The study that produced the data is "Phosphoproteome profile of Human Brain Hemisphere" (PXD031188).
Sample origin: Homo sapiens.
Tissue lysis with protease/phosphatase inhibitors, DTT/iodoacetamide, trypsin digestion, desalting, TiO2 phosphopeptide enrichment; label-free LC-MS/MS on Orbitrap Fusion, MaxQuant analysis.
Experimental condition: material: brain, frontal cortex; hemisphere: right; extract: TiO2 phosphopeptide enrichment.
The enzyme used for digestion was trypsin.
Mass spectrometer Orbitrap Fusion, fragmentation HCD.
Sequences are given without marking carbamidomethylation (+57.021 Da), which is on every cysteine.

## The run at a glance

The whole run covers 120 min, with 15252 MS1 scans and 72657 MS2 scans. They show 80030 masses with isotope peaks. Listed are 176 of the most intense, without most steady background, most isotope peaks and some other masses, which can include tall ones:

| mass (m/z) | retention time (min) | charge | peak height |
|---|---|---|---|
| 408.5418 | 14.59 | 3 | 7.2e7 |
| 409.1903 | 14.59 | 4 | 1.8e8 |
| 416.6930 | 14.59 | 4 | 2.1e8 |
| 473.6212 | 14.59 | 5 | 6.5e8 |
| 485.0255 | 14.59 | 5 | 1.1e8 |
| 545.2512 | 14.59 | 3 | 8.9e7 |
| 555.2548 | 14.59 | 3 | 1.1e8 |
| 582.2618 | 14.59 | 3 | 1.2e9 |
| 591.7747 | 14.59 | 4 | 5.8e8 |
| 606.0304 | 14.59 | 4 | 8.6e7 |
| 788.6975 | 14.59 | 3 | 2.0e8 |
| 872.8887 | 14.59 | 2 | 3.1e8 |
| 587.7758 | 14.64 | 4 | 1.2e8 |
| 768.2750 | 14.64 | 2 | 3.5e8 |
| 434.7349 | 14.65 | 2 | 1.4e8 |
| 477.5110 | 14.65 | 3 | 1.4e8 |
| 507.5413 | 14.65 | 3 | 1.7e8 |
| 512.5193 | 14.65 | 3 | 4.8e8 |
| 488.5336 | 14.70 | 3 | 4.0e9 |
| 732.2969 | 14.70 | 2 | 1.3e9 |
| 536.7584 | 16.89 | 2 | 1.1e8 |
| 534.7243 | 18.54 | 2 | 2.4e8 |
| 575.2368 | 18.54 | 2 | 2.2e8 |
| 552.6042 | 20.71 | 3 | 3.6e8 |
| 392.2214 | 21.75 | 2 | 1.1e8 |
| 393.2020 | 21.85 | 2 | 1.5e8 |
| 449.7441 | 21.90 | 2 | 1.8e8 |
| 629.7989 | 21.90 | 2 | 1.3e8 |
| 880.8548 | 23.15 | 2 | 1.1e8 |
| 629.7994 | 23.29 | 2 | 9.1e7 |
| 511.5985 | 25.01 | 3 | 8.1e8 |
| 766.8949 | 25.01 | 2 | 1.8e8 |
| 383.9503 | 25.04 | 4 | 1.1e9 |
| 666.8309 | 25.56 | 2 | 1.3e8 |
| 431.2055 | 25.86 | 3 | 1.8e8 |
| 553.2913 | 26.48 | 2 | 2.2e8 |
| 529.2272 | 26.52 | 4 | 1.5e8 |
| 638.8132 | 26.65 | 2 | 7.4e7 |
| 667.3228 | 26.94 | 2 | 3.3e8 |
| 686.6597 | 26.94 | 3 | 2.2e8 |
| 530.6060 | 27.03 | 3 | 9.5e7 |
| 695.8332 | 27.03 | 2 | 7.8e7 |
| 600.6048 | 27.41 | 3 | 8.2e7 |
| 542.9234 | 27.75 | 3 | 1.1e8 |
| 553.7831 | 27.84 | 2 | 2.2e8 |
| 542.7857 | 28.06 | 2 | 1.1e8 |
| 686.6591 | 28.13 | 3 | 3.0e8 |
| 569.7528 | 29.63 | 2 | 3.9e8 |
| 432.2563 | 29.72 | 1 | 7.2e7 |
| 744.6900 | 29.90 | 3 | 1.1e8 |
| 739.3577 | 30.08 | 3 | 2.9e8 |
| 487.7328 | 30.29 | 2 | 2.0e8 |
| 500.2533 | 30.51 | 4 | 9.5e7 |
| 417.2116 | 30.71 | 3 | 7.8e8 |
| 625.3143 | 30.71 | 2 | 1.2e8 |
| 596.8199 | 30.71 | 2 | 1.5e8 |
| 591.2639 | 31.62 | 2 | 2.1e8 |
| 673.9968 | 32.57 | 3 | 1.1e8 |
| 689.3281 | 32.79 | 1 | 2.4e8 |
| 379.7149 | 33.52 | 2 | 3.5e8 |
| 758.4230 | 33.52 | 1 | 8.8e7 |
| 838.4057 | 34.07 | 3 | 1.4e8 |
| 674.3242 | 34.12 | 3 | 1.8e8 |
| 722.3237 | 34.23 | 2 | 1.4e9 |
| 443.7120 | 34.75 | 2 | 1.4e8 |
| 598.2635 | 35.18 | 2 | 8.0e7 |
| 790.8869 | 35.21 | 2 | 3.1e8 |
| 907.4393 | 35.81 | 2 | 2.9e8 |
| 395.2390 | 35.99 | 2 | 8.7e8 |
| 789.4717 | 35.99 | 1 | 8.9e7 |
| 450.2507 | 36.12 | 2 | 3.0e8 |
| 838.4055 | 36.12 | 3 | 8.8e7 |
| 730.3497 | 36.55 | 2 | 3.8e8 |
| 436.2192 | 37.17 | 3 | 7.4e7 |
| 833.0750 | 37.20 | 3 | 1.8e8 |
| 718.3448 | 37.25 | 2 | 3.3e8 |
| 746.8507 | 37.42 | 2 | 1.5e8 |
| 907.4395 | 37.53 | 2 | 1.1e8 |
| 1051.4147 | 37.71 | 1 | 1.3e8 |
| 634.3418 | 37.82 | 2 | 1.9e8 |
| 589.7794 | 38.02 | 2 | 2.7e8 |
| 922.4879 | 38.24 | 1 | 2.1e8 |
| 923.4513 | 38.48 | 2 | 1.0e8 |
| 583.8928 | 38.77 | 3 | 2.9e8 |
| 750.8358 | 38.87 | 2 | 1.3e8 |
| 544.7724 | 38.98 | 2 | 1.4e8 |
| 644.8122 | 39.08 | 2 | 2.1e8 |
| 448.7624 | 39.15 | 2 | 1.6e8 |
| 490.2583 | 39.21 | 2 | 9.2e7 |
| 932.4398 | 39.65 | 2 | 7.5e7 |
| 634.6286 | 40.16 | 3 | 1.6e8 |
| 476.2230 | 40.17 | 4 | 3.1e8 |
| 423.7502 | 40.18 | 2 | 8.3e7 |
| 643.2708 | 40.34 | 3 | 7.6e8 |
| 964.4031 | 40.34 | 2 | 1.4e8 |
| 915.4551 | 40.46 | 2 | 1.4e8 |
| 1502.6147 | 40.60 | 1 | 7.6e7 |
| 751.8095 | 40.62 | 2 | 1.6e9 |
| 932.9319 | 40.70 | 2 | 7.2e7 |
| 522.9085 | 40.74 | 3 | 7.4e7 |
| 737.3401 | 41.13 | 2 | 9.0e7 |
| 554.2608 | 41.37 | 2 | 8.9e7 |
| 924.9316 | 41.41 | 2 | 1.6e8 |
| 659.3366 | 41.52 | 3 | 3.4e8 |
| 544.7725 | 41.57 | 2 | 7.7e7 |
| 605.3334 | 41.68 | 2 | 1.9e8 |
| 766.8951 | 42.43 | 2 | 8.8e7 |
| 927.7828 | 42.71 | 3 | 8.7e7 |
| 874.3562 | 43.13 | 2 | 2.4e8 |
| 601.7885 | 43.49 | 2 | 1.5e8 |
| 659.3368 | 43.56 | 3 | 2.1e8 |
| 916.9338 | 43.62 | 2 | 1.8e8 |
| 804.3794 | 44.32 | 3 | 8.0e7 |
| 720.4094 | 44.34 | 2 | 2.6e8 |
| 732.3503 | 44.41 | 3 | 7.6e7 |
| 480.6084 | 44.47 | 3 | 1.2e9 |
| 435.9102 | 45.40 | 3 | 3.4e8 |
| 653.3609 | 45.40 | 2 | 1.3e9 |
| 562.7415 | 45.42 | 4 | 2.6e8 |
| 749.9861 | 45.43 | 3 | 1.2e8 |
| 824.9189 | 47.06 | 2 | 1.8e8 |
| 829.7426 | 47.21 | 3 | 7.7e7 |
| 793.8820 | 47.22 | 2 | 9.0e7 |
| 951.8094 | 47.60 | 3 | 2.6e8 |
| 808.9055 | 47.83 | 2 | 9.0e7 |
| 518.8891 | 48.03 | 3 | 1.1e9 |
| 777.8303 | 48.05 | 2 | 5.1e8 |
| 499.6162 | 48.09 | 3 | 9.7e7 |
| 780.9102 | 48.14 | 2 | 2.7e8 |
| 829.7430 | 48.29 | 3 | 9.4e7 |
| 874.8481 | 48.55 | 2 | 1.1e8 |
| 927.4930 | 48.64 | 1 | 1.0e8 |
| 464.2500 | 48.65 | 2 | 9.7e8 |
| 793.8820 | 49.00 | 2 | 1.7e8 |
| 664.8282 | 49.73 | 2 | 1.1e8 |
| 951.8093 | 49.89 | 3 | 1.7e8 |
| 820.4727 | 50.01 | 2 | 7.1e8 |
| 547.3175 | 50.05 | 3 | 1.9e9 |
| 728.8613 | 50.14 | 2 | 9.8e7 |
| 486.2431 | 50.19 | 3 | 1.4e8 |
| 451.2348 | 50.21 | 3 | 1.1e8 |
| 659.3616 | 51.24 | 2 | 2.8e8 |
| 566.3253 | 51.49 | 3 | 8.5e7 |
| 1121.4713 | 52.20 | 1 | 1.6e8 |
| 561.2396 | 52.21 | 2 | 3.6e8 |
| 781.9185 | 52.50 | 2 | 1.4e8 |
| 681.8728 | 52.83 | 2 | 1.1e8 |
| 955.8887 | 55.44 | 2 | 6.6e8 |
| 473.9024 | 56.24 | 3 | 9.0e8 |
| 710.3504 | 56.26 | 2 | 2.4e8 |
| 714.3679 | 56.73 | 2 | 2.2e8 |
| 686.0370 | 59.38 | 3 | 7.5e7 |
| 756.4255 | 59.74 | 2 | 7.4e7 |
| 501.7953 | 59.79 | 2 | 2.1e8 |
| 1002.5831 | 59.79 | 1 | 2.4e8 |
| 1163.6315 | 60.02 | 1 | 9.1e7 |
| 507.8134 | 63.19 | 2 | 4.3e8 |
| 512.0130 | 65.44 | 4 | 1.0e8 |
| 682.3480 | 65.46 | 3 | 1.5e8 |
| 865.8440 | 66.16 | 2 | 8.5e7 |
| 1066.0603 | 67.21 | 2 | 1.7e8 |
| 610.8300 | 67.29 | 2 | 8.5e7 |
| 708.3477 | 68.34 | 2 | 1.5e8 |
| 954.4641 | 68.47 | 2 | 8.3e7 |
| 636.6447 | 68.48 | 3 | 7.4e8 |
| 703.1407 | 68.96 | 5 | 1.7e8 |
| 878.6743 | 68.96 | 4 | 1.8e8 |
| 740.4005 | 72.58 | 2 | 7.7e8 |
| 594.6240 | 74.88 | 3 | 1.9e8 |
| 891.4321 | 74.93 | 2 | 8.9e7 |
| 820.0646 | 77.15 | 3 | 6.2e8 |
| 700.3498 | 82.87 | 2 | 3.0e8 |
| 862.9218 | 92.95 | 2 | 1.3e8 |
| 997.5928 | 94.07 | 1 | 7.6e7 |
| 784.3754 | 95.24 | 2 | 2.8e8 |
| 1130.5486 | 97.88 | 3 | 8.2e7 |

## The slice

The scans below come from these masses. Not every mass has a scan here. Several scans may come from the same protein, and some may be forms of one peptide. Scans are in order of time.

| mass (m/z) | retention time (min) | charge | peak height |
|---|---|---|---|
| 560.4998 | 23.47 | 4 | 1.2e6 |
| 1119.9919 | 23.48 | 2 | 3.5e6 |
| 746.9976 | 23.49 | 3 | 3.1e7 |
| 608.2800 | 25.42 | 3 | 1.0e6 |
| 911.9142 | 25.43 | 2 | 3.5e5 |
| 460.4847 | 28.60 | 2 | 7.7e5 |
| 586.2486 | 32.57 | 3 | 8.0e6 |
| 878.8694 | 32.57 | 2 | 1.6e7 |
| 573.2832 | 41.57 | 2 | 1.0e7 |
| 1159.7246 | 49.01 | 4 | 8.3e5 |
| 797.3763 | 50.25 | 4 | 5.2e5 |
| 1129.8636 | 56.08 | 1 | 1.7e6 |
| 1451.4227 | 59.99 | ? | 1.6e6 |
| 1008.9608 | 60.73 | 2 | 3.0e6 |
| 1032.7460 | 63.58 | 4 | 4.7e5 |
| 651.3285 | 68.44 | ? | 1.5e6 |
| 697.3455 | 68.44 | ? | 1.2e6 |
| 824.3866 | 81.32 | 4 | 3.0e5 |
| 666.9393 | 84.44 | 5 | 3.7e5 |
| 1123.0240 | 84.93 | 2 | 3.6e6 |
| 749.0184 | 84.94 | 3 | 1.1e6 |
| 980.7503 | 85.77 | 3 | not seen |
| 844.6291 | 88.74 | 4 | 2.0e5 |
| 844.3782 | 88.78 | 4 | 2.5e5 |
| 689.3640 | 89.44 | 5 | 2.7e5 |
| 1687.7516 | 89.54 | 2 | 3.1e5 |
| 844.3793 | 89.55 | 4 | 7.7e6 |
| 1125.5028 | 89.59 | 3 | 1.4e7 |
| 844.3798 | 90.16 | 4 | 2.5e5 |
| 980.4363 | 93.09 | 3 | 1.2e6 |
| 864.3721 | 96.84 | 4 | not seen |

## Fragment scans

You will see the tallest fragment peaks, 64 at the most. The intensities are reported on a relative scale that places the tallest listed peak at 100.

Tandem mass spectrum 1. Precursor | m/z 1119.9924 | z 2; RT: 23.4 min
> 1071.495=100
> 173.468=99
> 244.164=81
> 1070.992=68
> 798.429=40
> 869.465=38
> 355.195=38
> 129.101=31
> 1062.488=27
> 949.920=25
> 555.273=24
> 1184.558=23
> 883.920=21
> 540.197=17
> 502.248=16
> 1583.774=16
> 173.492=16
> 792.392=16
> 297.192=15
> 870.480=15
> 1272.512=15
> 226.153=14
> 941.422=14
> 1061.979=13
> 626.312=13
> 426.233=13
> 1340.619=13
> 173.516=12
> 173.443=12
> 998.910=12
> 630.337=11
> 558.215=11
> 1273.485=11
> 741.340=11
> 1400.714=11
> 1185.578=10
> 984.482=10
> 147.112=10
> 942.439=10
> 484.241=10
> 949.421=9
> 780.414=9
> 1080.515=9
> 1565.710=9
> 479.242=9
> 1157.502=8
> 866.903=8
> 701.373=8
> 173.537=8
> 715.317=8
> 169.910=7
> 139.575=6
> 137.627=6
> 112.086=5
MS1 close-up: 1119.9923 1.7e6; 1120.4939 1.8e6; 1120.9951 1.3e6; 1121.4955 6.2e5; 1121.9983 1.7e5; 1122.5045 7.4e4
Peptide call: ASTDNS(+79.97)PSSKAEDAPAKEEPK
ID confidence: 95%
Protein: Neuromodulin (GAP43, P17677)
Matched peaks: 129.101 y1-H2O, 147.112 y1, 226.153 y2-H2O, 244.164 y2, 297.192 internal PAK, 355.195 y3-H2O, 426.233 internal PAKE, 484.241 y4-H2O, 502.248 y4, 555.273 internal PAKEE, 558.215 b6-H3PO4, 630.337 y5, 701.373 y6, 780.414 y7-H2O, 792.392 y15 2+, 798.429 y7, 869.465 y8, 883.920 y17-H3PO4 2+, 941.422 y18-H3PO4 2+, 949.421 b19-H3PO4 2+, 984.482 y9, 1070.992 prec-H3PO4 2+, 1071.495 prec-H3PO4 2+ isotope, 1157.502 b12-H3PO4, 1184.558 y11, 1272.512 b13-H3PO4, 1583.774 y15

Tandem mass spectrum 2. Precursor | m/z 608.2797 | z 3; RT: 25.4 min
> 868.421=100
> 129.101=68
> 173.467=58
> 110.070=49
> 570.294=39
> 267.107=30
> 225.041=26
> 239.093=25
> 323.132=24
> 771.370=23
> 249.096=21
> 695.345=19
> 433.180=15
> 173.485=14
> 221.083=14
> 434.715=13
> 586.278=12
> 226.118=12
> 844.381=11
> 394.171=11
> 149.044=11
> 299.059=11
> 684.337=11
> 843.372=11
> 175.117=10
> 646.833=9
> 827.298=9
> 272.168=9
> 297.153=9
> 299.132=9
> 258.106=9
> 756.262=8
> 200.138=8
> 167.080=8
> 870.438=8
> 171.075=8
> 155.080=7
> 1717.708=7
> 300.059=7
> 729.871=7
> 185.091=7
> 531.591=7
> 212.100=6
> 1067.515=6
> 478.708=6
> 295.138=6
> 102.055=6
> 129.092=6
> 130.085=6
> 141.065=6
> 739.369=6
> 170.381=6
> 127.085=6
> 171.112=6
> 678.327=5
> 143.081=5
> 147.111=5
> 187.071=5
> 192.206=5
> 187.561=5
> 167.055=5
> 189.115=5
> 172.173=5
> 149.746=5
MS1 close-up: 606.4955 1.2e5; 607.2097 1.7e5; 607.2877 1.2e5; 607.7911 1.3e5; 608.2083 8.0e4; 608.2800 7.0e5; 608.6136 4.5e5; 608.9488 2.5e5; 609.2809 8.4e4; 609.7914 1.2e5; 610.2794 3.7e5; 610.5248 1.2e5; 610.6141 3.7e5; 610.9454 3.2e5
Peptide call: (+42.01)-SHPS(+79.97)PQAKPSNPSNPR
ID confidence: 99%
Protein: Peptidyl-prolyl cis-trans isomerase D (PPID, Q08752)
Matched peaks: 102.055 a1, 110.070 immonium H, 167.080 internal PS-H2O, 175.117 y1, 185.091 internal PS, 200.138 internal AK, 212.100 internal NP, 226.118 internal PQ, 249.096 b2-H2O, 267.107 b2, 272.168 y2, 297.153 internal PQA, 299.132 internal PSN, 433.180 b4-H3PO4, 434.715 y8 2+, 570.294 y5, 646.833 y12 2+, 684.337 y6, 729.871 y14-H3PO4 2+, 756.262 b6, 771.370 y7, 827.298 b7, 868.421 y8

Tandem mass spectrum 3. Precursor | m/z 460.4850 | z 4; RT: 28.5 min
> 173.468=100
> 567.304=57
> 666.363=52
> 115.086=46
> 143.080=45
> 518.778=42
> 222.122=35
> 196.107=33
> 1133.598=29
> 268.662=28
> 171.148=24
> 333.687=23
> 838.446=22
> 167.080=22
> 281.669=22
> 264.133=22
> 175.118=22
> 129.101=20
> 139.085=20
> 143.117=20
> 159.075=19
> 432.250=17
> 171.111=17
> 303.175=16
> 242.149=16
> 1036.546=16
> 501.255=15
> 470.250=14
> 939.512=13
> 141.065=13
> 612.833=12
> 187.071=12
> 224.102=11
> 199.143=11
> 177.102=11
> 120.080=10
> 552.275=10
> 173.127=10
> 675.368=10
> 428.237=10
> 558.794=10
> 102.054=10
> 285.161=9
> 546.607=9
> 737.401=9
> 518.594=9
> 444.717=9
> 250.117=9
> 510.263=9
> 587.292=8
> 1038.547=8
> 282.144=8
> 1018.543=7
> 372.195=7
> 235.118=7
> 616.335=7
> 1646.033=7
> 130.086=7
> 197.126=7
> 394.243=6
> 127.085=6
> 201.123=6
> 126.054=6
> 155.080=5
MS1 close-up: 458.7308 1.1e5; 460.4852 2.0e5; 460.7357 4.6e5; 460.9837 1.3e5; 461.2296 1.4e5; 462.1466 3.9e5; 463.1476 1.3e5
Peptide call: AAVVTS(+79.97)PPPTTAPHKER
ID confidence: 75%
Other candidates: AAVVT(+79.97)SPPPTTAPHKER 25%
Protein: Alpha-adducin (ADD1, P35611)
Matched peaks, taking the likeliest candidate: 102.054 immonium E, 115.086 a2, 143.080 b2, 143.117 internal AV-CO, 171.111 internal AV, 171.148 internal VV-CO, 173.127 internal VT-CO, 175.118 y1, 199.143 internal VV, 201.123 internal VT, 235.118 internal PH, 242.149 b3, 285.161 y4 2+, 333.687 y5 2+, 432.250 y3, 470.250 y8 2+, 510.263 y9-NH3 2+, 518.778 y9 2+, 558.794 y10-NH3 2+, 567.304 y10 2+, 666.363 y5, 737.401 y6, 838.446 y7, 1018.543 y9-H2O, 1036.546 y9, 1133.598 y10

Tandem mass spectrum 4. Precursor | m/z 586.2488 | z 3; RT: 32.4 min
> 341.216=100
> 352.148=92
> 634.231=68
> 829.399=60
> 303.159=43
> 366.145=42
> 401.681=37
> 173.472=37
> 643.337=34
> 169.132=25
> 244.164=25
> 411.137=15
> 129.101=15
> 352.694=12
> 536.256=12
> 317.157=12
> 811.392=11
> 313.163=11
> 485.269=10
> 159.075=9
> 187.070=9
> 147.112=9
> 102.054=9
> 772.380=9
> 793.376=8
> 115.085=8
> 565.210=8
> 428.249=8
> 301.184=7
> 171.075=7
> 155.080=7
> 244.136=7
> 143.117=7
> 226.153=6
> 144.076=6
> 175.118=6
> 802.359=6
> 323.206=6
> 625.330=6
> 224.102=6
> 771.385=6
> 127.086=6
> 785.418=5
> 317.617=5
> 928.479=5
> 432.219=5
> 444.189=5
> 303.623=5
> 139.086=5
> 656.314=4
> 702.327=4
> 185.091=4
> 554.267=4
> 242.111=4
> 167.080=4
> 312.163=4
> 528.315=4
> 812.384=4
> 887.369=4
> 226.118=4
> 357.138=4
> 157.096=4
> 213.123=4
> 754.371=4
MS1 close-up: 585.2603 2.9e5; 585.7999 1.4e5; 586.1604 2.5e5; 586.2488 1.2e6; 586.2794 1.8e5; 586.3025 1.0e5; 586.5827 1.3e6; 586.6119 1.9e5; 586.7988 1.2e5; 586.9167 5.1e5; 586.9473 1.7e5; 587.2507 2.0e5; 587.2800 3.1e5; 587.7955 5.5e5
Peptide call: SRS(+79.97)PGS(+79.97)PVGEGTGSPPK
ID confidence: 90%
Other candidates: S(+79.97)RSPGS(+79.97)PVGEGTGSPPK 10%
Protein: Alpha-adducin (ADD1, P35611)
Matched peaks, taking the likeliest candidate: 102.054 immonium E, 127.086 internal PG-CO, 129.101 y1-H2O, 147.112 y1, 155.080 internal PG, 157.096 internal VG, 159.075 internal GT, 167.080 internal SP-H2O, 185.091 internal SP, 187.070 internal GE, 224.102 internal GSP-H2O, 226.153 y2-H2O, 242.111 internal GSP, 244.136 b2, 244.164 y2, 313.163 b3-H3PO4, 317.617 b6-H3PO4 2+, 323.206 y3-H2O, 341.216 y3, 366.145 b7-H3PO4 2+, 411.137 b3, 428.249 y4, 444.189 b9-H3PO4 2+, 485.269 y5, 565.210 b5, 625.330 y7-H2O, 634.231 b6-H3PO4, 643.337 y7, 754.371 y8-H2O, 772.380 y8, 811.392 y9-H2O, 829.399 y9, 887.369 b9-H3PO4

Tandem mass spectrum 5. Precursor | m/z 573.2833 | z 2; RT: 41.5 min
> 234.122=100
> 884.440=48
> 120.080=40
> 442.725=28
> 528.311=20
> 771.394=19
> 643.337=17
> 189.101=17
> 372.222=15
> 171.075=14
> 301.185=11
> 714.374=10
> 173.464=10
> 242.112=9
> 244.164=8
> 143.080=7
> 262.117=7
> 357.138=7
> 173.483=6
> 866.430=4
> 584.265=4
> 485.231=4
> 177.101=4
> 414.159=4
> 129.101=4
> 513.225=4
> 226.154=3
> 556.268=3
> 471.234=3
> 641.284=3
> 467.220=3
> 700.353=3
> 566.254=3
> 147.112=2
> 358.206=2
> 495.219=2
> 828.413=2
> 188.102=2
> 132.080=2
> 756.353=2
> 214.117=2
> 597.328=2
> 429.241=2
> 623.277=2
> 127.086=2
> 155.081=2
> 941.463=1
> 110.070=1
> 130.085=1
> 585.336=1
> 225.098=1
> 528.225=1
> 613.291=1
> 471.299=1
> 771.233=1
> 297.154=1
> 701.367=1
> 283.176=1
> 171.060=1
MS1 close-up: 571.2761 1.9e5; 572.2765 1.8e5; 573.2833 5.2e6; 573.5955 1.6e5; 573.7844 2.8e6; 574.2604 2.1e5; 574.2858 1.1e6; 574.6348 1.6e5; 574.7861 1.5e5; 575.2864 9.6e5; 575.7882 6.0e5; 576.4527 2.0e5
Peptide call: FNEHIKDDK
ID confidence: 65%
Protein: R3H domain-containing protein 1 (R3HDM1, Q15032), if the peptide is right
Matched peaks: 110.070 immonium H, 120.080 immonium F, 130.085 y1-NH3, 147.112 y1, 234.122 a2, 262.117 b2, 442.725 b7 2+, 528.225 b4, 866.430 b7-H2O, 884.440 b7

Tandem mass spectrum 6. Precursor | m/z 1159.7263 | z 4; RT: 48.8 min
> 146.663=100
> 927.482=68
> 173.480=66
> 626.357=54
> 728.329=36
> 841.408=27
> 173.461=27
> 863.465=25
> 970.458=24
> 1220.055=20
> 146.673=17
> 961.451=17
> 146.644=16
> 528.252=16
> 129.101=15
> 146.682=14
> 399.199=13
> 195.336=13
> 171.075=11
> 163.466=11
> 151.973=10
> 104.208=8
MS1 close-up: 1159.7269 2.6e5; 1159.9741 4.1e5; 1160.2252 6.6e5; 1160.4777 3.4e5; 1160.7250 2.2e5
Peptide call: RQQDAEIEDNTNGSPASEDTPEEEEEEEEEEEPAS(+79.97)PPERK
ID confidence: 60%
Protein: Ephexin-1 (NGEF, Q8N5V2), if the peptide is right
Matched peaks: 129.101 y1-H2O, 528.252 b4, 626.357 y5, 728.329 b6, 841.408 b7, 863.465 y8-H3PO4, 961.451 y8, 970.458 b8

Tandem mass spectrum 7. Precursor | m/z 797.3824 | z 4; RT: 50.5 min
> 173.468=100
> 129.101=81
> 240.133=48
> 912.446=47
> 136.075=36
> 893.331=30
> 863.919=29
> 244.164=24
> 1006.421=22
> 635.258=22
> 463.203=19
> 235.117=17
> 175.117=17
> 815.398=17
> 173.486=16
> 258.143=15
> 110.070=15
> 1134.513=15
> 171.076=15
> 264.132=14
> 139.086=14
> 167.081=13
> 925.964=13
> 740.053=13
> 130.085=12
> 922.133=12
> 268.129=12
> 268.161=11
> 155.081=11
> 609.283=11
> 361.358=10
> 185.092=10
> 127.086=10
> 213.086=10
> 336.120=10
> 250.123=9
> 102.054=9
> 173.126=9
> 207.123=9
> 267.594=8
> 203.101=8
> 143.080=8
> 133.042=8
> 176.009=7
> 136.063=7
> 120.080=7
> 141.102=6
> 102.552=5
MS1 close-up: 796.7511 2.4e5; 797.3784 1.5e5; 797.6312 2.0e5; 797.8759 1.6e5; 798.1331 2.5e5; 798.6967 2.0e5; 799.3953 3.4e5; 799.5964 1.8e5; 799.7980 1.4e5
Peptide call: EKS(+79.97)PPDQPAVPHPPPSTPIKLEEGDGCAR
ID confidence: 90%
Protein: a variant or close relative of Alpha-adducin (ADD1, P35611)
Matched peaks: 102.054 a1, 110.070 immonium H, 133.042 immonium C(cam), 175.117 y1, 240.133 b2-H2O, 258.143 b2, 268.161 internal PAV, 463.203 y4, 635.258 y6, 815.398 y15 2+, 863.919 y16 2+, 893.331 y8, 912.446 y17 2+, 1006.421 y9, 1134.513 y10

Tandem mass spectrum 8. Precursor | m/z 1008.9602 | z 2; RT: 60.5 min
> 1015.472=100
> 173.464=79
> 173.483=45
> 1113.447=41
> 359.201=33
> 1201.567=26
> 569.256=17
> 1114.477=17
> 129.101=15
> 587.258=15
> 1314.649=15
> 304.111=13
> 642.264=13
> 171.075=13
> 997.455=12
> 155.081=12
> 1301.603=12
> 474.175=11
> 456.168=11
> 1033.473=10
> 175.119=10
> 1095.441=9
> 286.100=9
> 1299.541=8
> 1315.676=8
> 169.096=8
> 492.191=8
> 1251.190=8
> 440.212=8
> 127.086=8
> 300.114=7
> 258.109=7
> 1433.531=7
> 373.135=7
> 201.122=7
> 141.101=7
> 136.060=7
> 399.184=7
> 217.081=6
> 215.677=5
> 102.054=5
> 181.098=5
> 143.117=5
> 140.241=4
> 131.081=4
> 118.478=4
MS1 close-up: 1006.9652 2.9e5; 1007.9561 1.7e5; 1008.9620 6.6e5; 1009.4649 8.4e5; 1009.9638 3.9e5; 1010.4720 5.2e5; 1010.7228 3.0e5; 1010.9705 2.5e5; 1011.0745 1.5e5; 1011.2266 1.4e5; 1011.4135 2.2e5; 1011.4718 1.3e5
Peptide call: TSSESIISVPASSTSGS(+79.97)PSR
ID confidence: 55%
Other candidates: TSSESIISVPASSTS(+79.97)GSPSR 10%; TSSESIISVPASS(+79.97)TSGSPSR 10%; TSSESIISVPAS(+79.97)STSGSPSR 5%
Protein: Actin-binding LIM protein 2 (ABLIM2, Q6H8Q1)
Matched peaks, taking the likeliest candidate: 102.054 immonium E, 141.101 internal PA-CO, 169.096 internal PA, 171.075 b2-H2O, 175.119 y1, 201.122 internal SI, 217.081 internal SE, 258.109 b3-H2O, 286.100 internal SSE-H2O, 304.111 internal SSE, 359.201 y3, 474.175 b5-H2O, 492.191 b5, 587.258 b6-H2O, 1015.472 y11-H3PO4, 1095.441 y11-H2O, 1113.447 y11, 1201.567 y13-H3PO4, 1299.541 y13, 1314.649 y14-H3PO4

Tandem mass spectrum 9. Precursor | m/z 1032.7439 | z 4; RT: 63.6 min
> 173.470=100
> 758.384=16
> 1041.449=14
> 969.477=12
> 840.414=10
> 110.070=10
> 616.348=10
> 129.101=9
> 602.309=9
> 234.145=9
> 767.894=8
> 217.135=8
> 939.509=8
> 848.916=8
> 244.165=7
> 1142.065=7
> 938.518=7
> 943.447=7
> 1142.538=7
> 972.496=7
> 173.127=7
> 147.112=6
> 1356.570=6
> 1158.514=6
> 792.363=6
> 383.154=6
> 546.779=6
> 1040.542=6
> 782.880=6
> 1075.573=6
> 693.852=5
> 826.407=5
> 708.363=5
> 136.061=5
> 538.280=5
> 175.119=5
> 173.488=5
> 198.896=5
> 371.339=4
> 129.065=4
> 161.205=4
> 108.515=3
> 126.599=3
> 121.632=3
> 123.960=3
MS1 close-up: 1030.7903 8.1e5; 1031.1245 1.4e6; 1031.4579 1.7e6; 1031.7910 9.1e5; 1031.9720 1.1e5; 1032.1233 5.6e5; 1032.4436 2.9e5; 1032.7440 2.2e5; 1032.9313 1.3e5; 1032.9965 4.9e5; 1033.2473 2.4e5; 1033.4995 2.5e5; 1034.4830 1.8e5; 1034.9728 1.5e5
Peptide call: SIGQRPLGEHQTQTYLQAASDVPVGHSLDPAANYNS(+79.97)PK with an M+1 precursor
ID confidence: 80%
Other candidates: SIGQRPLGEHQTQTYLQAASDVPVGHSLDPAANY(+79.97)NSPK with an M+1 precursor 5%
Protein: Disks large-associated protein 2 (DLGAP2, Q9P1A6)
Matched peaks, taking the likeliest candidate: 110.070 immonium H, 129.101 y1-H2O, 147.112 y1, 173.127 a2, 244.165 y2, 538.280 b10 2+, 602.309 b11 2+, 708.363 b13-NH3 2+, 758.384 b14-H2O 2+, 840.414 b15-NH3 2+, 848.916 b15 2+, 938.518 b9, 943.447 y9-H3PO4, 969.477 b17 2+, 1040.542 b19 2+, 1041.449 y9, 1075.573 b10, 1356.570 y12

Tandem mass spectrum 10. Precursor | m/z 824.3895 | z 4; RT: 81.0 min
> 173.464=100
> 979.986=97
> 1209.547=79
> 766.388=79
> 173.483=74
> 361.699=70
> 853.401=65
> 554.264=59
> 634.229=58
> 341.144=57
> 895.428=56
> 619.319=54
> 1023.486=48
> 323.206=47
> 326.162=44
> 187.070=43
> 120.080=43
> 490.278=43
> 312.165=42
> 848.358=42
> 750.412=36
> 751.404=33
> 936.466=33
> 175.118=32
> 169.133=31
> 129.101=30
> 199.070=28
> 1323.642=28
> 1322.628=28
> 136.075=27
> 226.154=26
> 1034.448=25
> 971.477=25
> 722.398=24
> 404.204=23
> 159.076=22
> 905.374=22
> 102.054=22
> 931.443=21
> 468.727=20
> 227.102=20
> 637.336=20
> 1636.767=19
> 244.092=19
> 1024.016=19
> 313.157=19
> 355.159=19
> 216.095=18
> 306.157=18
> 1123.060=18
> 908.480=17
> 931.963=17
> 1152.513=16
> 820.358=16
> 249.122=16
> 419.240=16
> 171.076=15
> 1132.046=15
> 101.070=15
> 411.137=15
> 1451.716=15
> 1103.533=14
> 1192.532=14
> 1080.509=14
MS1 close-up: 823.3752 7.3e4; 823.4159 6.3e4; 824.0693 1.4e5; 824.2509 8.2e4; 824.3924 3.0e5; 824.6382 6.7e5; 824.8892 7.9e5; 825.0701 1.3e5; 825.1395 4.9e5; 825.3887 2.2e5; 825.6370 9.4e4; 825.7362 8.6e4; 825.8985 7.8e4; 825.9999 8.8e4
Peptide call: SRS(+79.97)PGSPVGEGTGSPPKWQIGEQEFEALMR
ID confidence: 80%
Other candidates: S(+79.97)RSPGSPVGEGTGSPPKWQIGEQEFEALMR 15%
Protein: Alpha-adducin (ADD1, P35611)
Matched peaks, taking the likeliest candidate: 101.070 immonium Q, 102.054 immonium E, 120.080 immonium F, 159.076 internal GT, 175.118 y1, 187.070 internal GE, 216.095 internal GTG, 226.154 internal PK, 244.092 internal GEG, 306.157 y2, 313.157 b3-H3PO4, 323.206 internal PPK, 326.162 b7-H3PO4 2+, 404.204 b9-H3PO4 2+, 411.137 b3, 419.240 y3, 468.727 b10-H3PO4 2+, 490.278 y4, 554.264 b6-H3PO4, 619.319 y5, 634.229 b6-H2O, 766.388 y6, 848.358 b8, 895.428 y7, 905.374 b9, 971.477 y16-NH3 2+, 979.986 y16 2+, 1023.486 y8, 1192.532 y10-NH3, 1209.547 y10, 1322.628 y11, 1323.642 y11 isotope, 1636.767 y13

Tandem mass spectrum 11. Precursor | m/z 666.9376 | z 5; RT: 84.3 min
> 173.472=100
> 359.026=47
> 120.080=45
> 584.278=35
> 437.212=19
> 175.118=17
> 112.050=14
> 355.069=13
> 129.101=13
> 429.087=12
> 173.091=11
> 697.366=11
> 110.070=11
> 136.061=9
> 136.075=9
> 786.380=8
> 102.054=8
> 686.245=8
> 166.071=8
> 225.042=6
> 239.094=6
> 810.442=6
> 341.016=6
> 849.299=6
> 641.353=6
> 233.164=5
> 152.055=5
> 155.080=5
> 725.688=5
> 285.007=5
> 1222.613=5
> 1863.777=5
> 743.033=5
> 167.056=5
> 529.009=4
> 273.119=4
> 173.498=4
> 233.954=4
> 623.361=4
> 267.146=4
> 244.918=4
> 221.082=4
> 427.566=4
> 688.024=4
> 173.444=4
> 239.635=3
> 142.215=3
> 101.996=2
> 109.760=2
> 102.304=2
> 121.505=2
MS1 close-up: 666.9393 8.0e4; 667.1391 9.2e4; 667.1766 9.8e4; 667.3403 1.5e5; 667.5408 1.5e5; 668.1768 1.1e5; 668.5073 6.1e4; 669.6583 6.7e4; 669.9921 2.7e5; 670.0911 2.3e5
Peptide call: unidentified

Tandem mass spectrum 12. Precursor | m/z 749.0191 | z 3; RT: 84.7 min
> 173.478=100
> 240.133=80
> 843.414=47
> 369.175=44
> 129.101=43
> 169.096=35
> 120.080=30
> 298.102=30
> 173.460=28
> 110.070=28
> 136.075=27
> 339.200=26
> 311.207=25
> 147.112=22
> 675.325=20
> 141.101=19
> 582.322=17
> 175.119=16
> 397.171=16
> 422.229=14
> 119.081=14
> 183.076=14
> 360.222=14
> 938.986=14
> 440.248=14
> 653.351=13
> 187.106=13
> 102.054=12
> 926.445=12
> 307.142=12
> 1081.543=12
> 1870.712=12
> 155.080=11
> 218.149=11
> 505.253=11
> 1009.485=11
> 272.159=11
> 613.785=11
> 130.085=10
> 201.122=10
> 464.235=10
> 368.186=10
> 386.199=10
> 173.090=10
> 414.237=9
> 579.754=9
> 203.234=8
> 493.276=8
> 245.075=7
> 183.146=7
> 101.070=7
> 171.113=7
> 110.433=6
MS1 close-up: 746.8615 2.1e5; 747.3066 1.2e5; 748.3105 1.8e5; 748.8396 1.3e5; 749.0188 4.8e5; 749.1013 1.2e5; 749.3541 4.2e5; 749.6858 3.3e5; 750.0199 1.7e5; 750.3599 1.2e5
Peptide call: (-17.03)-QADVPAAVTAAAATT(+79.97)PAAEDAAAK
ID confidence: 80%
Other candidates: (-17.03)-QADVPAAVTAAAAT(+79.97)TPAAEDAAAK 5%
Protein: Neuromodulin (GAP43, P17677)
Matched peaks, taking the likeliest candidate: 101.070 immonium Q, 102.054 immonium E, 129.101 y1-H2O, 130.085 y1-NH3, 147.112 y1, 155.080 a2, 183.076 b2, 201.122 y2-NH3, 218.149 y2, 240.133 internal PAA, 272.159 y3-NH3, 298.102 b3, 339.200 internal VPAA, 360.222 y4, 369.175 a4, 397.171 b4, 440.248 internal PAAVT, 675.325 y7, 843.414 y9, 926.445 y10-H3PO4

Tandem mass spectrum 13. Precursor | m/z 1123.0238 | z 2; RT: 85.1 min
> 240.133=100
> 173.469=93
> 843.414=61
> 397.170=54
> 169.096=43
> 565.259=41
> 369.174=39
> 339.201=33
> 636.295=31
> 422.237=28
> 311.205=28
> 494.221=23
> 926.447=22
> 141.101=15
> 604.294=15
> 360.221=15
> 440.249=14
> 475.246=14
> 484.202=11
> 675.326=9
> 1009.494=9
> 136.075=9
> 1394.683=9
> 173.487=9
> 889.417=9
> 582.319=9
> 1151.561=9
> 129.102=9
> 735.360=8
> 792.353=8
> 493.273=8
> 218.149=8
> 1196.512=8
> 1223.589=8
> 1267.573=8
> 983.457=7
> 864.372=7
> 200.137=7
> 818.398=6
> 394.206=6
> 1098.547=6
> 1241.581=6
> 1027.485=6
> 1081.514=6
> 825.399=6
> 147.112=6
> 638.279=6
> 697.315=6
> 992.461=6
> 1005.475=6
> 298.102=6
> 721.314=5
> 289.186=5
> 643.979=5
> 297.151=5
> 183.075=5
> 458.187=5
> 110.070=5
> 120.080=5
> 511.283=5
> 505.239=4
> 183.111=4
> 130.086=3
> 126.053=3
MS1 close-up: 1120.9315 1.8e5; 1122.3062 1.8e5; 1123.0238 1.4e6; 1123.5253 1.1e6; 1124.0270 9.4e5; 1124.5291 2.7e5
Peptide call: (-17.03)-QADVPAAVTAAAATT(+79.97)PAAEDAAAK
ID confidence: 95%
Protein: Neuromodulin (GAP43, P17677)
Matched peaks: 129.102 y1-H2O, 130.086 y1-NH3, 147.112 y1, 183.075 b2, 200.137 y2-H2O, 218.149 y2, 240.133 internal PAA, 289.186 y3, 298.102 b3, 339.201 internal VPAA, 360.221 y4, 369.174 a4, 397.170 b4, 440.249 internal PAAVT, 475.246 y5, 484.202 internal PAAED, 494.221 b5, 511.283 internal PAAVTA, 565.259 b6, 604.294 y6, 636.295 b7, 675.326 y7, 735.360 b8, 818.398 b9-H2O, 825.399 y9-H2O, 843.414 y9, 926.447 y10-H3PO4, 1196.512 y12

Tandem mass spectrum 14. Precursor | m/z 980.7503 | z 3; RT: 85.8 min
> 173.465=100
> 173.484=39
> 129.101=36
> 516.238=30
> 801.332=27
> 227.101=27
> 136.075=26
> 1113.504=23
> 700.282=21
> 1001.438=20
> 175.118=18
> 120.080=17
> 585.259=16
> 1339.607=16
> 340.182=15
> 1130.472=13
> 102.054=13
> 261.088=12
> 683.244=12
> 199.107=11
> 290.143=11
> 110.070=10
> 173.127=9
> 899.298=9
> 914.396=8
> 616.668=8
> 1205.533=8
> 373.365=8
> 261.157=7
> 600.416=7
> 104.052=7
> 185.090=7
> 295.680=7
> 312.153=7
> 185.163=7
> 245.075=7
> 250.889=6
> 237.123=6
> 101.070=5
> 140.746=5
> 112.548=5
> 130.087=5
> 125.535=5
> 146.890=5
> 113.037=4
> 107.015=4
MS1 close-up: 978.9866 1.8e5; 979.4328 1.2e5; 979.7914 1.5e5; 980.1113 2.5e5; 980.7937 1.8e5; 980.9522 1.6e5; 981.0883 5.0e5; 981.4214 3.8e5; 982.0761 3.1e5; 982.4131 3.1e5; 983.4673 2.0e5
Peptide call: KTSLYFDEEPELEMESLTDS(+79.97)PEDR
ID confidence: 90%
Protein: Protein piccolo (PCLO, Q9Y6V0)
Matched peaks: 102.054 immonium E, 104.052 immonium M, 120.080 immonium F, 136.075 immonium Y, 175.118 y1, 290.143 y2, 340.182 internal PEL, 516.238 y4, 585.259 y5-H3PO4, 683.244 y5, 700.282 y6-H3PO4, 801.332 y13 2+, 899.298 y7, 1001.438 y9-H3PO4, 1113.504 b9, 1130.472 y10-H3PO4, 1339.607 b11

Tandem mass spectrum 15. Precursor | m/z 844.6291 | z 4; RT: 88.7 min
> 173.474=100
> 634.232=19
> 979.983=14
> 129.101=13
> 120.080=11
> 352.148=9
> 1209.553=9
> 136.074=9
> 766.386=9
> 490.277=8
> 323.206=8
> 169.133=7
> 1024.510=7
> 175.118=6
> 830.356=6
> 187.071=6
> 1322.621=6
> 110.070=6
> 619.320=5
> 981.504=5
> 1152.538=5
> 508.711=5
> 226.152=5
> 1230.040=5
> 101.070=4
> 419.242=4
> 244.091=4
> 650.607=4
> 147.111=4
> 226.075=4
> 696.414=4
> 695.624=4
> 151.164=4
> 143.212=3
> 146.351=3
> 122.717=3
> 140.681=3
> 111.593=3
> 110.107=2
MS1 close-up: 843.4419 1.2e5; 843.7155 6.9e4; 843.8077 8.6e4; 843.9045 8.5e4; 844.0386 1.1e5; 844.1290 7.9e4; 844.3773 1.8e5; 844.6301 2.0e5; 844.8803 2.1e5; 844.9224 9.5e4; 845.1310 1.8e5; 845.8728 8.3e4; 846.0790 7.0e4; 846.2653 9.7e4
Peptide call: SRS(+79.97)PGS(+79.97)PVGEGTGSPPKWQIGEQEFEALMR with an M+1 precursor
ID confidence: 55%
Other candidates: S(+79.97)RSPGS(+79.97)PVGEGTGSPPKWQIGEQEFEALMR with an M+1 precursor 20%; S(+79.97)RS(+79.97)PGSPVGEGTGSPPKWQIGEQEFEALMR with an M+1 precursor 15%
Protein: Alpha-adducin (ADD1, P35611)
Matched peaks, taking the likeliest candidate: 101.070 immonium Q, 120.080 immonium F, 175.118 y1, 244.091 internal GEG, 323.206 internal PPK, 419.242 y3, 490.277 y4, 508.711 b10-H3PO4 2+, 619.320 y5, 634.232 b6-H3PO4, 766.386 y6, 830.356 b8-H3PO4, 979.983 y16 2+, 1152.538 y9, 1209.553 y10, 1322.621 y11

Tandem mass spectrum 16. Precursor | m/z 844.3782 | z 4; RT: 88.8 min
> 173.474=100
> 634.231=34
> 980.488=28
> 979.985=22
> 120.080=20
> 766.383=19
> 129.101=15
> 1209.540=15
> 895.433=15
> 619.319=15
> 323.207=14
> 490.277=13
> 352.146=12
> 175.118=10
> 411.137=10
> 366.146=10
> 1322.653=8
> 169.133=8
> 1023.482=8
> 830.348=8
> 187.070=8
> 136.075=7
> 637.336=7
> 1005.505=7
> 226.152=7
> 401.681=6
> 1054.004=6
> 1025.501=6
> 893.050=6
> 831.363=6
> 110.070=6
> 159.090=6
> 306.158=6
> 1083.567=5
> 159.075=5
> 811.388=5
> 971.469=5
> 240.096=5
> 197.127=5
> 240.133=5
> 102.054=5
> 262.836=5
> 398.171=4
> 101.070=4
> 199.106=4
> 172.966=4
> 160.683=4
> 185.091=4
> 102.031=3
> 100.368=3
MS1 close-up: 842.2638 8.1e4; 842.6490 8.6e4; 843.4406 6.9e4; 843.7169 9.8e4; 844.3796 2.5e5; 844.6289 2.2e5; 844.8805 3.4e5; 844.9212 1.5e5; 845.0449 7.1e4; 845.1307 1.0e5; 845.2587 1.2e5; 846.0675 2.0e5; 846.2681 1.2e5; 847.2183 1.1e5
Peptide call: SRS(+79.97)PGS(+79.97)PVGEGTGSPPKWQIGEQEFEALMR
ID confidence: 60%
Other candidates: S(+79.97)RSPGS(+79.97)PVGEGTGSPPKWQIGEQEFEALMR 25%
Protein: Alpha-adducin (ADD1, P35611)
Matched peaks, taking the likeliest candidate: 101.070 immonium Q, 102.054 immonium E, 120.080 immonium F, 159.075 internal GT, 159.090 immonium W, 169.133 internal PV-CO, 175.118 y1, 185.091 internal SP, 187.070 internal GE, 197.127 internal PV, 226.152 internal PK, 306.158 y2, 323.207 internal PPK, 366.146 b7-H3PO4 2+, 411.137 b3, 490.277 y4, 619.319 y5, 634.231 b6-H3PO4, 766.383 y6, 830.348 b8-H3PO4, 895.433 y7, 971.469 y16-NH3 2+, 979.985 y16 2+, 980.488 y16 2+ isotope, 1023.482 y8, 1209.540 y10

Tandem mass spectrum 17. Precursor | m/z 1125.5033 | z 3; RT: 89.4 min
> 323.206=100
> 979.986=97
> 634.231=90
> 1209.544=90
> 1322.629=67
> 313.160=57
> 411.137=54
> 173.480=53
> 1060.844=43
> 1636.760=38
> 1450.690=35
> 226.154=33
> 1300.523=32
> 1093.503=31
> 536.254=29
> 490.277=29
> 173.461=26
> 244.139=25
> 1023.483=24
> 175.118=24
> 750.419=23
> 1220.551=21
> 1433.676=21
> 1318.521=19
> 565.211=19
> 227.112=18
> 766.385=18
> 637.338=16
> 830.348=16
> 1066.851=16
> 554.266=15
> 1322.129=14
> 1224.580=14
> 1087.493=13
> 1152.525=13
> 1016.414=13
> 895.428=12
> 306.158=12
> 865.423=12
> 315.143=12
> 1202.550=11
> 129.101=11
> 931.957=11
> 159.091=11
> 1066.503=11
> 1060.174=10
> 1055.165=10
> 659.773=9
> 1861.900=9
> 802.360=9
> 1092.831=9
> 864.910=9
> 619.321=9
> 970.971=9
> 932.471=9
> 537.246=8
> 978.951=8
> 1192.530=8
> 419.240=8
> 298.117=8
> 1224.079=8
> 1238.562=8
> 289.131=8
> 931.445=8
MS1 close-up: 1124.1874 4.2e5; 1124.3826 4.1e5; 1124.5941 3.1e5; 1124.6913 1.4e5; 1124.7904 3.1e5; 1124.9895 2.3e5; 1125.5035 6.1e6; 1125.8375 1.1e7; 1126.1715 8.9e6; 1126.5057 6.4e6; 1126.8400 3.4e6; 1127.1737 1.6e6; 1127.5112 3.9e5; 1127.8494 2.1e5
Compared with scan 4, this peptide measures about 1617.76 Da heavier. The peaks in common include that scan's b2, b3 and b5. Moved by the same mass: scan 4's y2 to 1861.900 (y15 here).
Peptide call: SRS(+79.97)PGS(+79.97)PVGEGTGSPPKWQIGEQEFEALMR
ID confidence: 98%
Protein: Alpha-adducin (ADD1, P35611)
Matched peaks: 159.091 immonium W, 175.118 y1, 226.154 internal PK, 227.112 b2-NH3, 244.139 b2, 289.131 y2-NH3, 306.158 y2, 313.160 b3-H3PO4, 315.143 internal WQ, 323.206 internal PPK, 411.137 b3, 419.240 y3, 490.277 y4, 565.211 b5, 619.321 y5, 634.231 b6-H3PO4, 637.338 internal PPKWQ, 659.773 b14-H3PO4 2+, 750.419 internal PPKWQI, 766.385 y6, 830.348 b8-H3PO4, 895.428 y7, 970.971 y16-H2O 2+, 979.986 y16 2+, 1016.414 b10-H3PO4, 1023.483 y8, 1092.831 prec-H3PO4 3+, 1152.525 y9, 1192.530 y10-NH3, 1209.544 y10, 1224.079 y22 2+, 1224.580 y22 2+ isotope, 1318.521 b14-H3PO4, 1322.129 y24 2+, 1322.629 y11, 1433.676 y12-NH3, 1450.690 y12, 1636.760 y13, 1861.900 y15

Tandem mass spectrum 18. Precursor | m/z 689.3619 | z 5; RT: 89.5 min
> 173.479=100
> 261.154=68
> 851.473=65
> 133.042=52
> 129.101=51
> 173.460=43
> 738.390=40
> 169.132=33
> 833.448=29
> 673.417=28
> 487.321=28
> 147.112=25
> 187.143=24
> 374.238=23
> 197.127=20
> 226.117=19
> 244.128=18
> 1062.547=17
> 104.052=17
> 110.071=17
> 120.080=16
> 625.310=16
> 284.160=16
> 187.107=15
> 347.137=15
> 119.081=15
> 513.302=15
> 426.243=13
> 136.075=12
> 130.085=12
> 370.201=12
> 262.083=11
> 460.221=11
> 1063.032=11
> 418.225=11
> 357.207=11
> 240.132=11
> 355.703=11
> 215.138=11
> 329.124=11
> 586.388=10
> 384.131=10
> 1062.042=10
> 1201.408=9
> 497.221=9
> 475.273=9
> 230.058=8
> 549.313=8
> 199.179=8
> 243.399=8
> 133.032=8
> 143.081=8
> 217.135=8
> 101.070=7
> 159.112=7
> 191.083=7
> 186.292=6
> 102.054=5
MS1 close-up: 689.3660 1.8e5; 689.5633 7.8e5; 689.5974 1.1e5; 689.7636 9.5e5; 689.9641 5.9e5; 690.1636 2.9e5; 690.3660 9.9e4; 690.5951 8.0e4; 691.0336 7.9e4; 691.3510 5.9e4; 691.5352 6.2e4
Peptide call: LKDHMLIPVSMSELEKVDGLLTCCSVLINK
ID confidence: 90%
Protein: N(G),N(G)-dimethylarginine dimethylaminohydrolase 1 (DDAH1, O94760)
Matched peaks: 102.054 immonium E, 104.052 immonium M, 110.071 immonium H, 129.101 y1-H2O, 130.085 y1-NH3, 133.042 immonium C(cam), 147.112 y1, 244.128 y2-NH3, 261.154 y2, 284.160 internal PVS, 329.124 internal CSV-H2O, 347.137 internal CSV, 357.207 b3, 374.238 y3, 384.131 internal DHM, 426.243 b7 2+, 460.221 internal CSVL, 487.321 y4, 586.388 y5, 625.310 b5, 673.417 y6, 738.390 b6, 833.448 y7, 851.473 b7, 1062.042 b19 2+, 1062.547 b19 2+ isotope

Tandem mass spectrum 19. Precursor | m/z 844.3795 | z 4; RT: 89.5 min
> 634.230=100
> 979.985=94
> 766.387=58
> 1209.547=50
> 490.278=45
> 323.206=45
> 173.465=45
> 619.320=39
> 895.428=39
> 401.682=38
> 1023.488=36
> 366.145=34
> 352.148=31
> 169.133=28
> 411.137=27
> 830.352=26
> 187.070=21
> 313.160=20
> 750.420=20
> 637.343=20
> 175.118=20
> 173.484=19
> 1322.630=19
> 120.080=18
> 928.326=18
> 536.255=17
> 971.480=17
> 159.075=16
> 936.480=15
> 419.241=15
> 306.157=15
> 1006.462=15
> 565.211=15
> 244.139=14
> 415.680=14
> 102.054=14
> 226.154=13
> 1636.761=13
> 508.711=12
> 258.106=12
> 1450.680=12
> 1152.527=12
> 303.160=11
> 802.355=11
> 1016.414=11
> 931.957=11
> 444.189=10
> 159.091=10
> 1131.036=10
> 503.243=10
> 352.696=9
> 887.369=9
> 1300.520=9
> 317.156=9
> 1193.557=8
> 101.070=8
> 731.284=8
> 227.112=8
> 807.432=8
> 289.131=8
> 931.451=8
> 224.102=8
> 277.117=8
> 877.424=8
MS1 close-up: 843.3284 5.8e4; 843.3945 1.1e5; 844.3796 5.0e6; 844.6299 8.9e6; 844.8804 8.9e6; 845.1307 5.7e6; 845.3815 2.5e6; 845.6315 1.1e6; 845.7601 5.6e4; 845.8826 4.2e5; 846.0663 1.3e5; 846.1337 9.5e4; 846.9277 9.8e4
Same neutral mass as scan 17, at another charge and at about the same time. The peaks in common include scan 17's y7, y8, y9, y10, y11, y12, y13 and y16 2+.
Peptide call: SRS(+79.97)PGS(+79.97)PVGEGTGSPPKWQIGEQEFEALMR
ID confidence: 98%
Protein: Alpha-adducin (ADD1, P35611)
Matched peaks: 101.070 immonium Q, 102.054 immonium E, 120.080 immonium F, 159.075 internal GT, 159.091 immonium W, 175.118 y1, 187.070 internal GE, 226.154 internal PK, 227.112 b2-NH3, 244.139 b2, 258.106 internal EQ, 277.117 internal EF, 289.131 y2-NH3, 306.157 y2, 313.160 b3-H3PO4, 323.206 internal PPK, 366.145 b7-H3PO4 2+, 411.137 b3, 415.680 b8-H3PO4 2+, 419.241 y3, 444.189 b9-H3PO4 2+, 490.278 y4, 503.243 y8-H2O 2+, 508.711 b10-H3PO4 2+, 565.211 b5, 619.320 y5, 634.230 b6-H3PO4, 637.343 internal PPKWQ, 731.284 b7-H3PO4, 750.420 internal PPKWQI, 766.387 y6, 830.352 b8-H3PO4, 877.424 y7-H2O, 887.369 b9-H3PO4, 895.428 y7, 928.326 b8, 931.451 y15 2+, 931.957 y15 2+ isotope, 971.480 y16-NH3 2+, 979.985 y16 2+, 1006.462 y8-NH3, 1016.414 b10-H3PO4, 1023.488 y8, 1131.036 y20 2+, 1152.527 y9, 1209.547 y10, 1322.630 y11, 1450.680 y12, 1636.761 y13

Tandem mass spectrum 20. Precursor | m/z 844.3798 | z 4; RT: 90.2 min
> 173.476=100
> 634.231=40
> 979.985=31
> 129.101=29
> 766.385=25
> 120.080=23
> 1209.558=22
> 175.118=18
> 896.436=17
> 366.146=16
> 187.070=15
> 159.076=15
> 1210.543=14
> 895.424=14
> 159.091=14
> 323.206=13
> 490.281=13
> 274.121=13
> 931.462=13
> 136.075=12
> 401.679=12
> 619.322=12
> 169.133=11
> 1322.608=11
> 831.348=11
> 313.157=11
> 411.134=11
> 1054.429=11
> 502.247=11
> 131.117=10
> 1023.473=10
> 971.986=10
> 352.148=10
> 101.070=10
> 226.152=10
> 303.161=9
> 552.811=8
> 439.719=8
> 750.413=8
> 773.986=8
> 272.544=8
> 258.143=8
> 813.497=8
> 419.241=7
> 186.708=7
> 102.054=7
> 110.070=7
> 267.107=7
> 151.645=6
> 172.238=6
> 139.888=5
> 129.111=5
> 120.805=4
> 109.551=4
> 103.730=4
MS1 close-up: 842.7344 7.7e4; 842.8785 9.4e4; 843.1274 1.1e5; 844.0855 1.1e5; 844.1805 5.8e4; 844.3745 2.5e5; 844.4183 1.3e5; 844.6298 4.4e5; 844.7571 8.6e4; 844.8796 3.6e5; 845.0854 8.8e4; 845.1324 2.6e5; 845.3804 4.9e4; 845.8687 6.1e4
Same precursor as scan 19. The peaks in common include scan 19's y5, y6, y7, y8, y10, y11, y15 2+ and y16 2+.
Peptide call: SRS(+79.97)PGS(+79.97)PVGEGTGSPPKWQIGEQEFEALMR
ID confidence: 60%
Other candidates: S(+79.97)RSPGS(+79.97)PVGEGTGSPPKWQIGEQEFEALMR 25%
Protein: Alpha-adducin (ADD1, P35611), if the peptide is right
Matched peaks, taking the likeliest candidate: 101.070 immonium Q, 102.054 immonium E, 120.080 immonium F, 129.111 immonium R, 159.091 immonium W, 175.118 y1, 313.157 b3-H3PO4, 323.206 internal PPK, 366.146 b7-H3PO4 2+, 411.134 b3, 419.241 y3, 490.281 y4, 619.322 y5, 634.231 b6-H3PO4, 766.385 y6, 895.424 y7, 931.462 y15 2+, 979.985 y16 2+, 1023.473 y8, 1209.558 y10, 1322.608 y11

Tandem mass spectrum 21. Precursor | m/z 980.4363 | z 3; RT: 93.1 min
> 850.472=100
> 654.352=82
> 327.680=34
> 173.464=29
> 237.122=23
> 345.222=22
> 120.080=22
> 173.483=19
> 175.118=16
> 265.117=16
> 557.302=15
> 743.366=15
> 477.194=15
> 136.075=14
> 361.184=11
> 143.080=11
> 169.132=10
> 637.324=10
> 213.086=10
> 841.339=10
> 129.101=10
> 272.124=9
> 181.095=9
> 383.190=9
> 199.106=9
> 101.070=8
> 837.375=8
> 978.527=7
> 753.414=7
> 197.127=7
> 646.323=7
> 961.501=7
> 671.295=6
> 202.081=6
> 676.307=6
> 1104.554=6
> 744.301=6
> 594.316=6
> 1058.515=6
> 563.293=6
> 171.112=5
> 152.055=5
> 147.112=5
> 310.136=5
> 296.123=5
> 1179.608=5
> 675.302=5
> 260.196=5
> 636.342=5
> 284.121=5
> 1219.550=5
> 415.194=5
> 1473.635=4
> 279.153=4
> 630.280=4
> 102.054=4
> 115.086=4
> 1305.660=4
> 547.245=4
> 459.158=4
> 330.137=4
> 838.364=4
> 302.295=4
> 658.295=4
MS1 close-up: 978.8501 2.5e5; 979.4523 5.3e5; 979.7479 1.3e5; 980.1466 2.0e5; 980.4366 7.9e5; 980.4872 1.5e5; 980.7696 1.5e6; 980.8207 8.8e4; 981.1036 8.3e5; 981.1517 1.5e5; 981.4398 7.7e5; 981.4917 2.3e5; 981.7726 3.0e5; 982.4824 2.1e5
Peptide call: TYET(+79.97)PPPS(+79.97)PGLDPTFSNQPVPPDAVR
ID confidence: 60%
Other candidates: TYET(+79.97)PPPSPGLDPT(+79.97)FSNQPVPPDAVR 15%; TYETPPPS(+79.97)PGLDPT(+79.97)FSNQPVPPDAVR 5%
Protein: MAGUK p55 subfamily member 2 (MPP2, Q14168)
Matched peaks, taking the likeliest candidate: 101.070 immonium Q, 102.054 immonium E, 120.080 immonium F, 136.075 immonium Y, 169.132 internal PV-CO, 171.112 internal GL, 175.118 y1, 181.095 internal PT-H2O, 197.127 internal PV, 199.106 internal PT, 202.081 internal SN, 213.086 internal DP, 237.122 a2, 265.117 b2, 279.153 y5 2+, 284.121 internal PDA, 310.136 internal PPD, 327.680 y6 2+, 330.137 internal SNQ, 345.222 y3, 383.190 internal PGLD, 459.158 internal PPPS(+79.97), 477.194 b4-H3PO4, 547.245 internal PTFSN, 557.302 y5, 636.342 y6-H2O, 637.324 y6-NH3, 654.352 y6, 671.295 b6-H3PO4, 675.302 internal PTFSNQ, 753.414 y7, 850.472 y8, 961.501 y9-NH3, 978.527 y9, 1179.608 y11

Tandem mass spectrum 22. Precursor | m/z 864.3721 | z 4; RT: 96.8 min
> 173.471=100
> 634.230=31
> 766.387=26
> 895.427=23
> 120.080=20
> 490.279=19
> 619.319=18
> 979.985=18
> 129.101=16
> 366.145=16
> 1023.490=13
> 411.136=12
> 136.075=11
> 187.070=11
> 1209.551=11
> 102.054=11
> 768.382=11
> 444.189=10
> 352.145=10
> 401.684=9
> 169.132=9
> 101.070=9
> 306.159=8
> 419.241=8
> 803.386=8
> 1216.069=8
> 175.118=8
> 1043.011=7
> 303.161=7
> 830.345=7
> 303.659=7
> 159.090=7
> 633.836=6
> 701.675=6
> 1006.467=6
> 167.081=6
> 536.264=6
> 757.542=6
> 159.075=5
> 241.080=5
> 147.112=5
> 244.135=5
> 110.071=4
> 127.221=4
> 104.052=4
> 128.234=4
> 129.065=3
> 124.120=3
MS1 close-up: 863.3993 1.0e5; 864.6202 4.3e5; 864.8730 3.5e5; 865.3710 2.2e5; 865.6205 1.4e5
Against scan 19, this peptide measures about 79.97 Da heavier. Recurring here: that scan's y3, y4, y5, y6, y7, y8, y10 and y16 2+.
Peptide call: SRS(+79.97)PGS(+79.97)PVGEGTGS(+79.97)PPKWQIGEQEFEALMR
ID confidence: 80%
Other candidates: S(+79.97)RSPGS(+79.97)PVGEGTGS(+79.97)PPKWQIGEQEFEALMR 15%
Protein: Alpha-adducin (ADD1, P35611)
Matched peaks, taking the likeliest candidate: 101.070 immonium Q, 102.054 immonium E, 104.052 immonium M, 120.080 immonium F, 159.075 internal GT, 159.090 immonium W, 175.118 y1, 187.070 internal GE, 306.159 y2, 366.145 b7-H3PO4 2+, 411.136 b3, 419.241 y3, 444.189 b9-H3PO4 2+, 490.279 y4, 619.319 y5, 634.230 b6-H3PO4, 766.387 y6, 830.345 b8-H3PO4, 895.427 y7, 979.985 y16 2+, 1006.467 y8-NH3, 1023.490 y8, 1043.011 y18-H3PO4 2+, 1209.551 y10

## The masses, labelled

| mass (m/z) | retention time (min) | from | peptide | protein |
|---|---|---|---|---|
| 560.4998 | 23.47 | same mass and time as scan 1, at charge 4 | ASTDNS(+79.97)PSSKAEDAPAKEEPK | GAP43 |
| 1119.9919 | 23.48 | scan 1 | ASTDNS(+79.97)PSSKAEDAPAKEEPK | GAP43 |
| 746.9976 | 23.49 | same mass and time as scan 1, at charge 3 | ASTDNS(+79.97)PSSKAEDAPAKEEPK | GAP43 |
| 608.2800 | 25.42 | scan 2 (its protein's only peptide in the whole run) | (+42.01)-SHPS(+79.97)PQAKPSNPSNPR | PPID (rests on one peptide) |
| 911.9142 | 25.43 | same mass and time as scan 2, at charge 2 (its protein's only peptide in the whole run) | (+42.01)-SHPS(+79.97)PQAKPSNPSNPR | PPID (rests on one peptide) |
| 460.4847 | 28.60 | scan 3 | AAVVTS(+79.97)PPPTTAPHKER (site uncertain) | ADD1 |
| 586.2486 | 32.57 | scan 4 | SRS(+79.97)PGS(+79.97)PVGEGTGSPPK (site uncertain) | ADD1 |
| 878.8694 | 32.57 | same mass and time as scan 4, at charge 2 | SRS(+79.97)PGS(+79.97)PVGEGTGSPPK (site uncertain) | ADD1 |
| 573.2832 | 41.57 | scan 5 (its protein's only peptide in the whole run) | FNEHIKDDK (uncertain) | R3HDM1, if the peptide is right (rests on one peptide) |
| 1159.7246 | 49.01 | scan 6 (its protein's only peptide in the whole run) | RQQDAEIEDNTNGSPASEDTPEEEEEEEEEEEPAS(+79.97)PPERK (uncertain) | NGEF, if the peptide is right (rests on one peptide) |
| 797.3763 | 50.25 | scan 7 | EKS(+79.97)PPDQPAVPHPPPSTPIKLEEGDGCAR | a variant or close relative of ADD1 |
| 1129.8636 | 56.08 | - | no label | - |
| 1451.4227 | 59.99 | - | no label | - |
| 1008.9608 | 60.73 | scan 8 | TSSESIISVPASSTSGS(+79.97)PSR (site uncertain) | ABLIM2 |
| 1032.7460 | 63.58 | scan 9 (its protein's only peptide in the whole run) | SIGQRPLGEHQTQTYLQAASDVPVGHSLDPAANYNS(+79.97)PK with an M+1 precursor (site uncertain) | DLGAP2 (rests on one peptide) |
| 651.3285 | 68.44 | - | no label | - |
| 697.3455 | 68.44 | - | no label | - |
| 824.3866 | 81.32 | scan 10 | SRS(+79.97)PGSPVGEGTGSPPKWQIGEQEFEALMR (site uncertain) | ADD1 |
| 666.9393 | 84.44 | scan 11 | no label | - |
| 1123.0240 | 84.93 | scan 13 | (-17.03)-QADVPAAVTAAAATT(+79.97)PAAEDAAAK | GAP43 |
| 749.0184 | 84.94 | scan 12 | (-17.03)-QADVPAAVTAAAATT(+79.97)PAAEDAAAK (site uncertain) | GAP43 |
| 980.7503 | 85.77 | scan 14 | KTSLYFDEEPELEMESLTDS(+79.97)PEDR | PCLO |
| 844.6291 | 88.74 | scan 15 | SRS(+79.97)PGS(+79.97)PVGEGTGSPPKWQIGEQEFEALMR with an M+1 precursor (site uncertain) | ADD1 |
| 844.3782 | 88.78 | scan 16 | SRS(+79.97)PGS(+79.97)PVGEGTGSPPKWQIGEQEFEALMR (site uncertain) | ADD1 |
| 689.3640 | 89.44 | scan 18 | LKDHMLIPVSMSELEKVDGLLTCCSVLINK | DDAH1 |
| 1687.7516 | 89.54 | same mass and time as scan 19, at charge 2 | SRS(+79.97)PGS(+79.97)PVGEGTGSPPKWQIGEQEFEALMR | ADD1 |
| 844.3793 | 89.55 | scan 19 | SRS(+79.97)PGS(+79.97)PVGEGTGSPPKWQIGEQEFEALMR | ADD1 |
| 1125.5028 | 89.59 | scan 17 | SRS(+79.97)PGS(+79.97)PVGEGTGSPPKWQIGEQEFEALMR | ADD1 |
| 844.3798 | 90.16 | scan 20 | SRS(+79.97)PGS(+79.97)PVGEGTGSPPKWQIGEQEFEALMR (uncertain) | ADD1, if the peptide is right |
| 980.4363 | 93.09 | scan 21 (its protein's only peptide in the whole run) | TYET(+79.97)PPPS(+79.97)PGLDPTFSNQPVPPDAVR (site uncertain) | MPP2 (rests on one peptide) |
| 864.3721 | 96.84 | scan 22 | SRS(+79.97)PGS(+79.97)PVGEGTGS(+79.97)PPKWQIGEQEFEALMR (site uncertain) | ADD1 |

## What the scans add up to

- Scans 1, 12 and 13: 2 peptides of Neuromodulin (GAP43, P17677). These scans cover residues 146-190 of its 238 residues.
- Scans 3, 4, 7, 10, 15, 16, 17, 19 and 22: 4 peptides of Alpha-adducin (ADD1, P35611) or of its close relatives. Scan 20 may belong here too.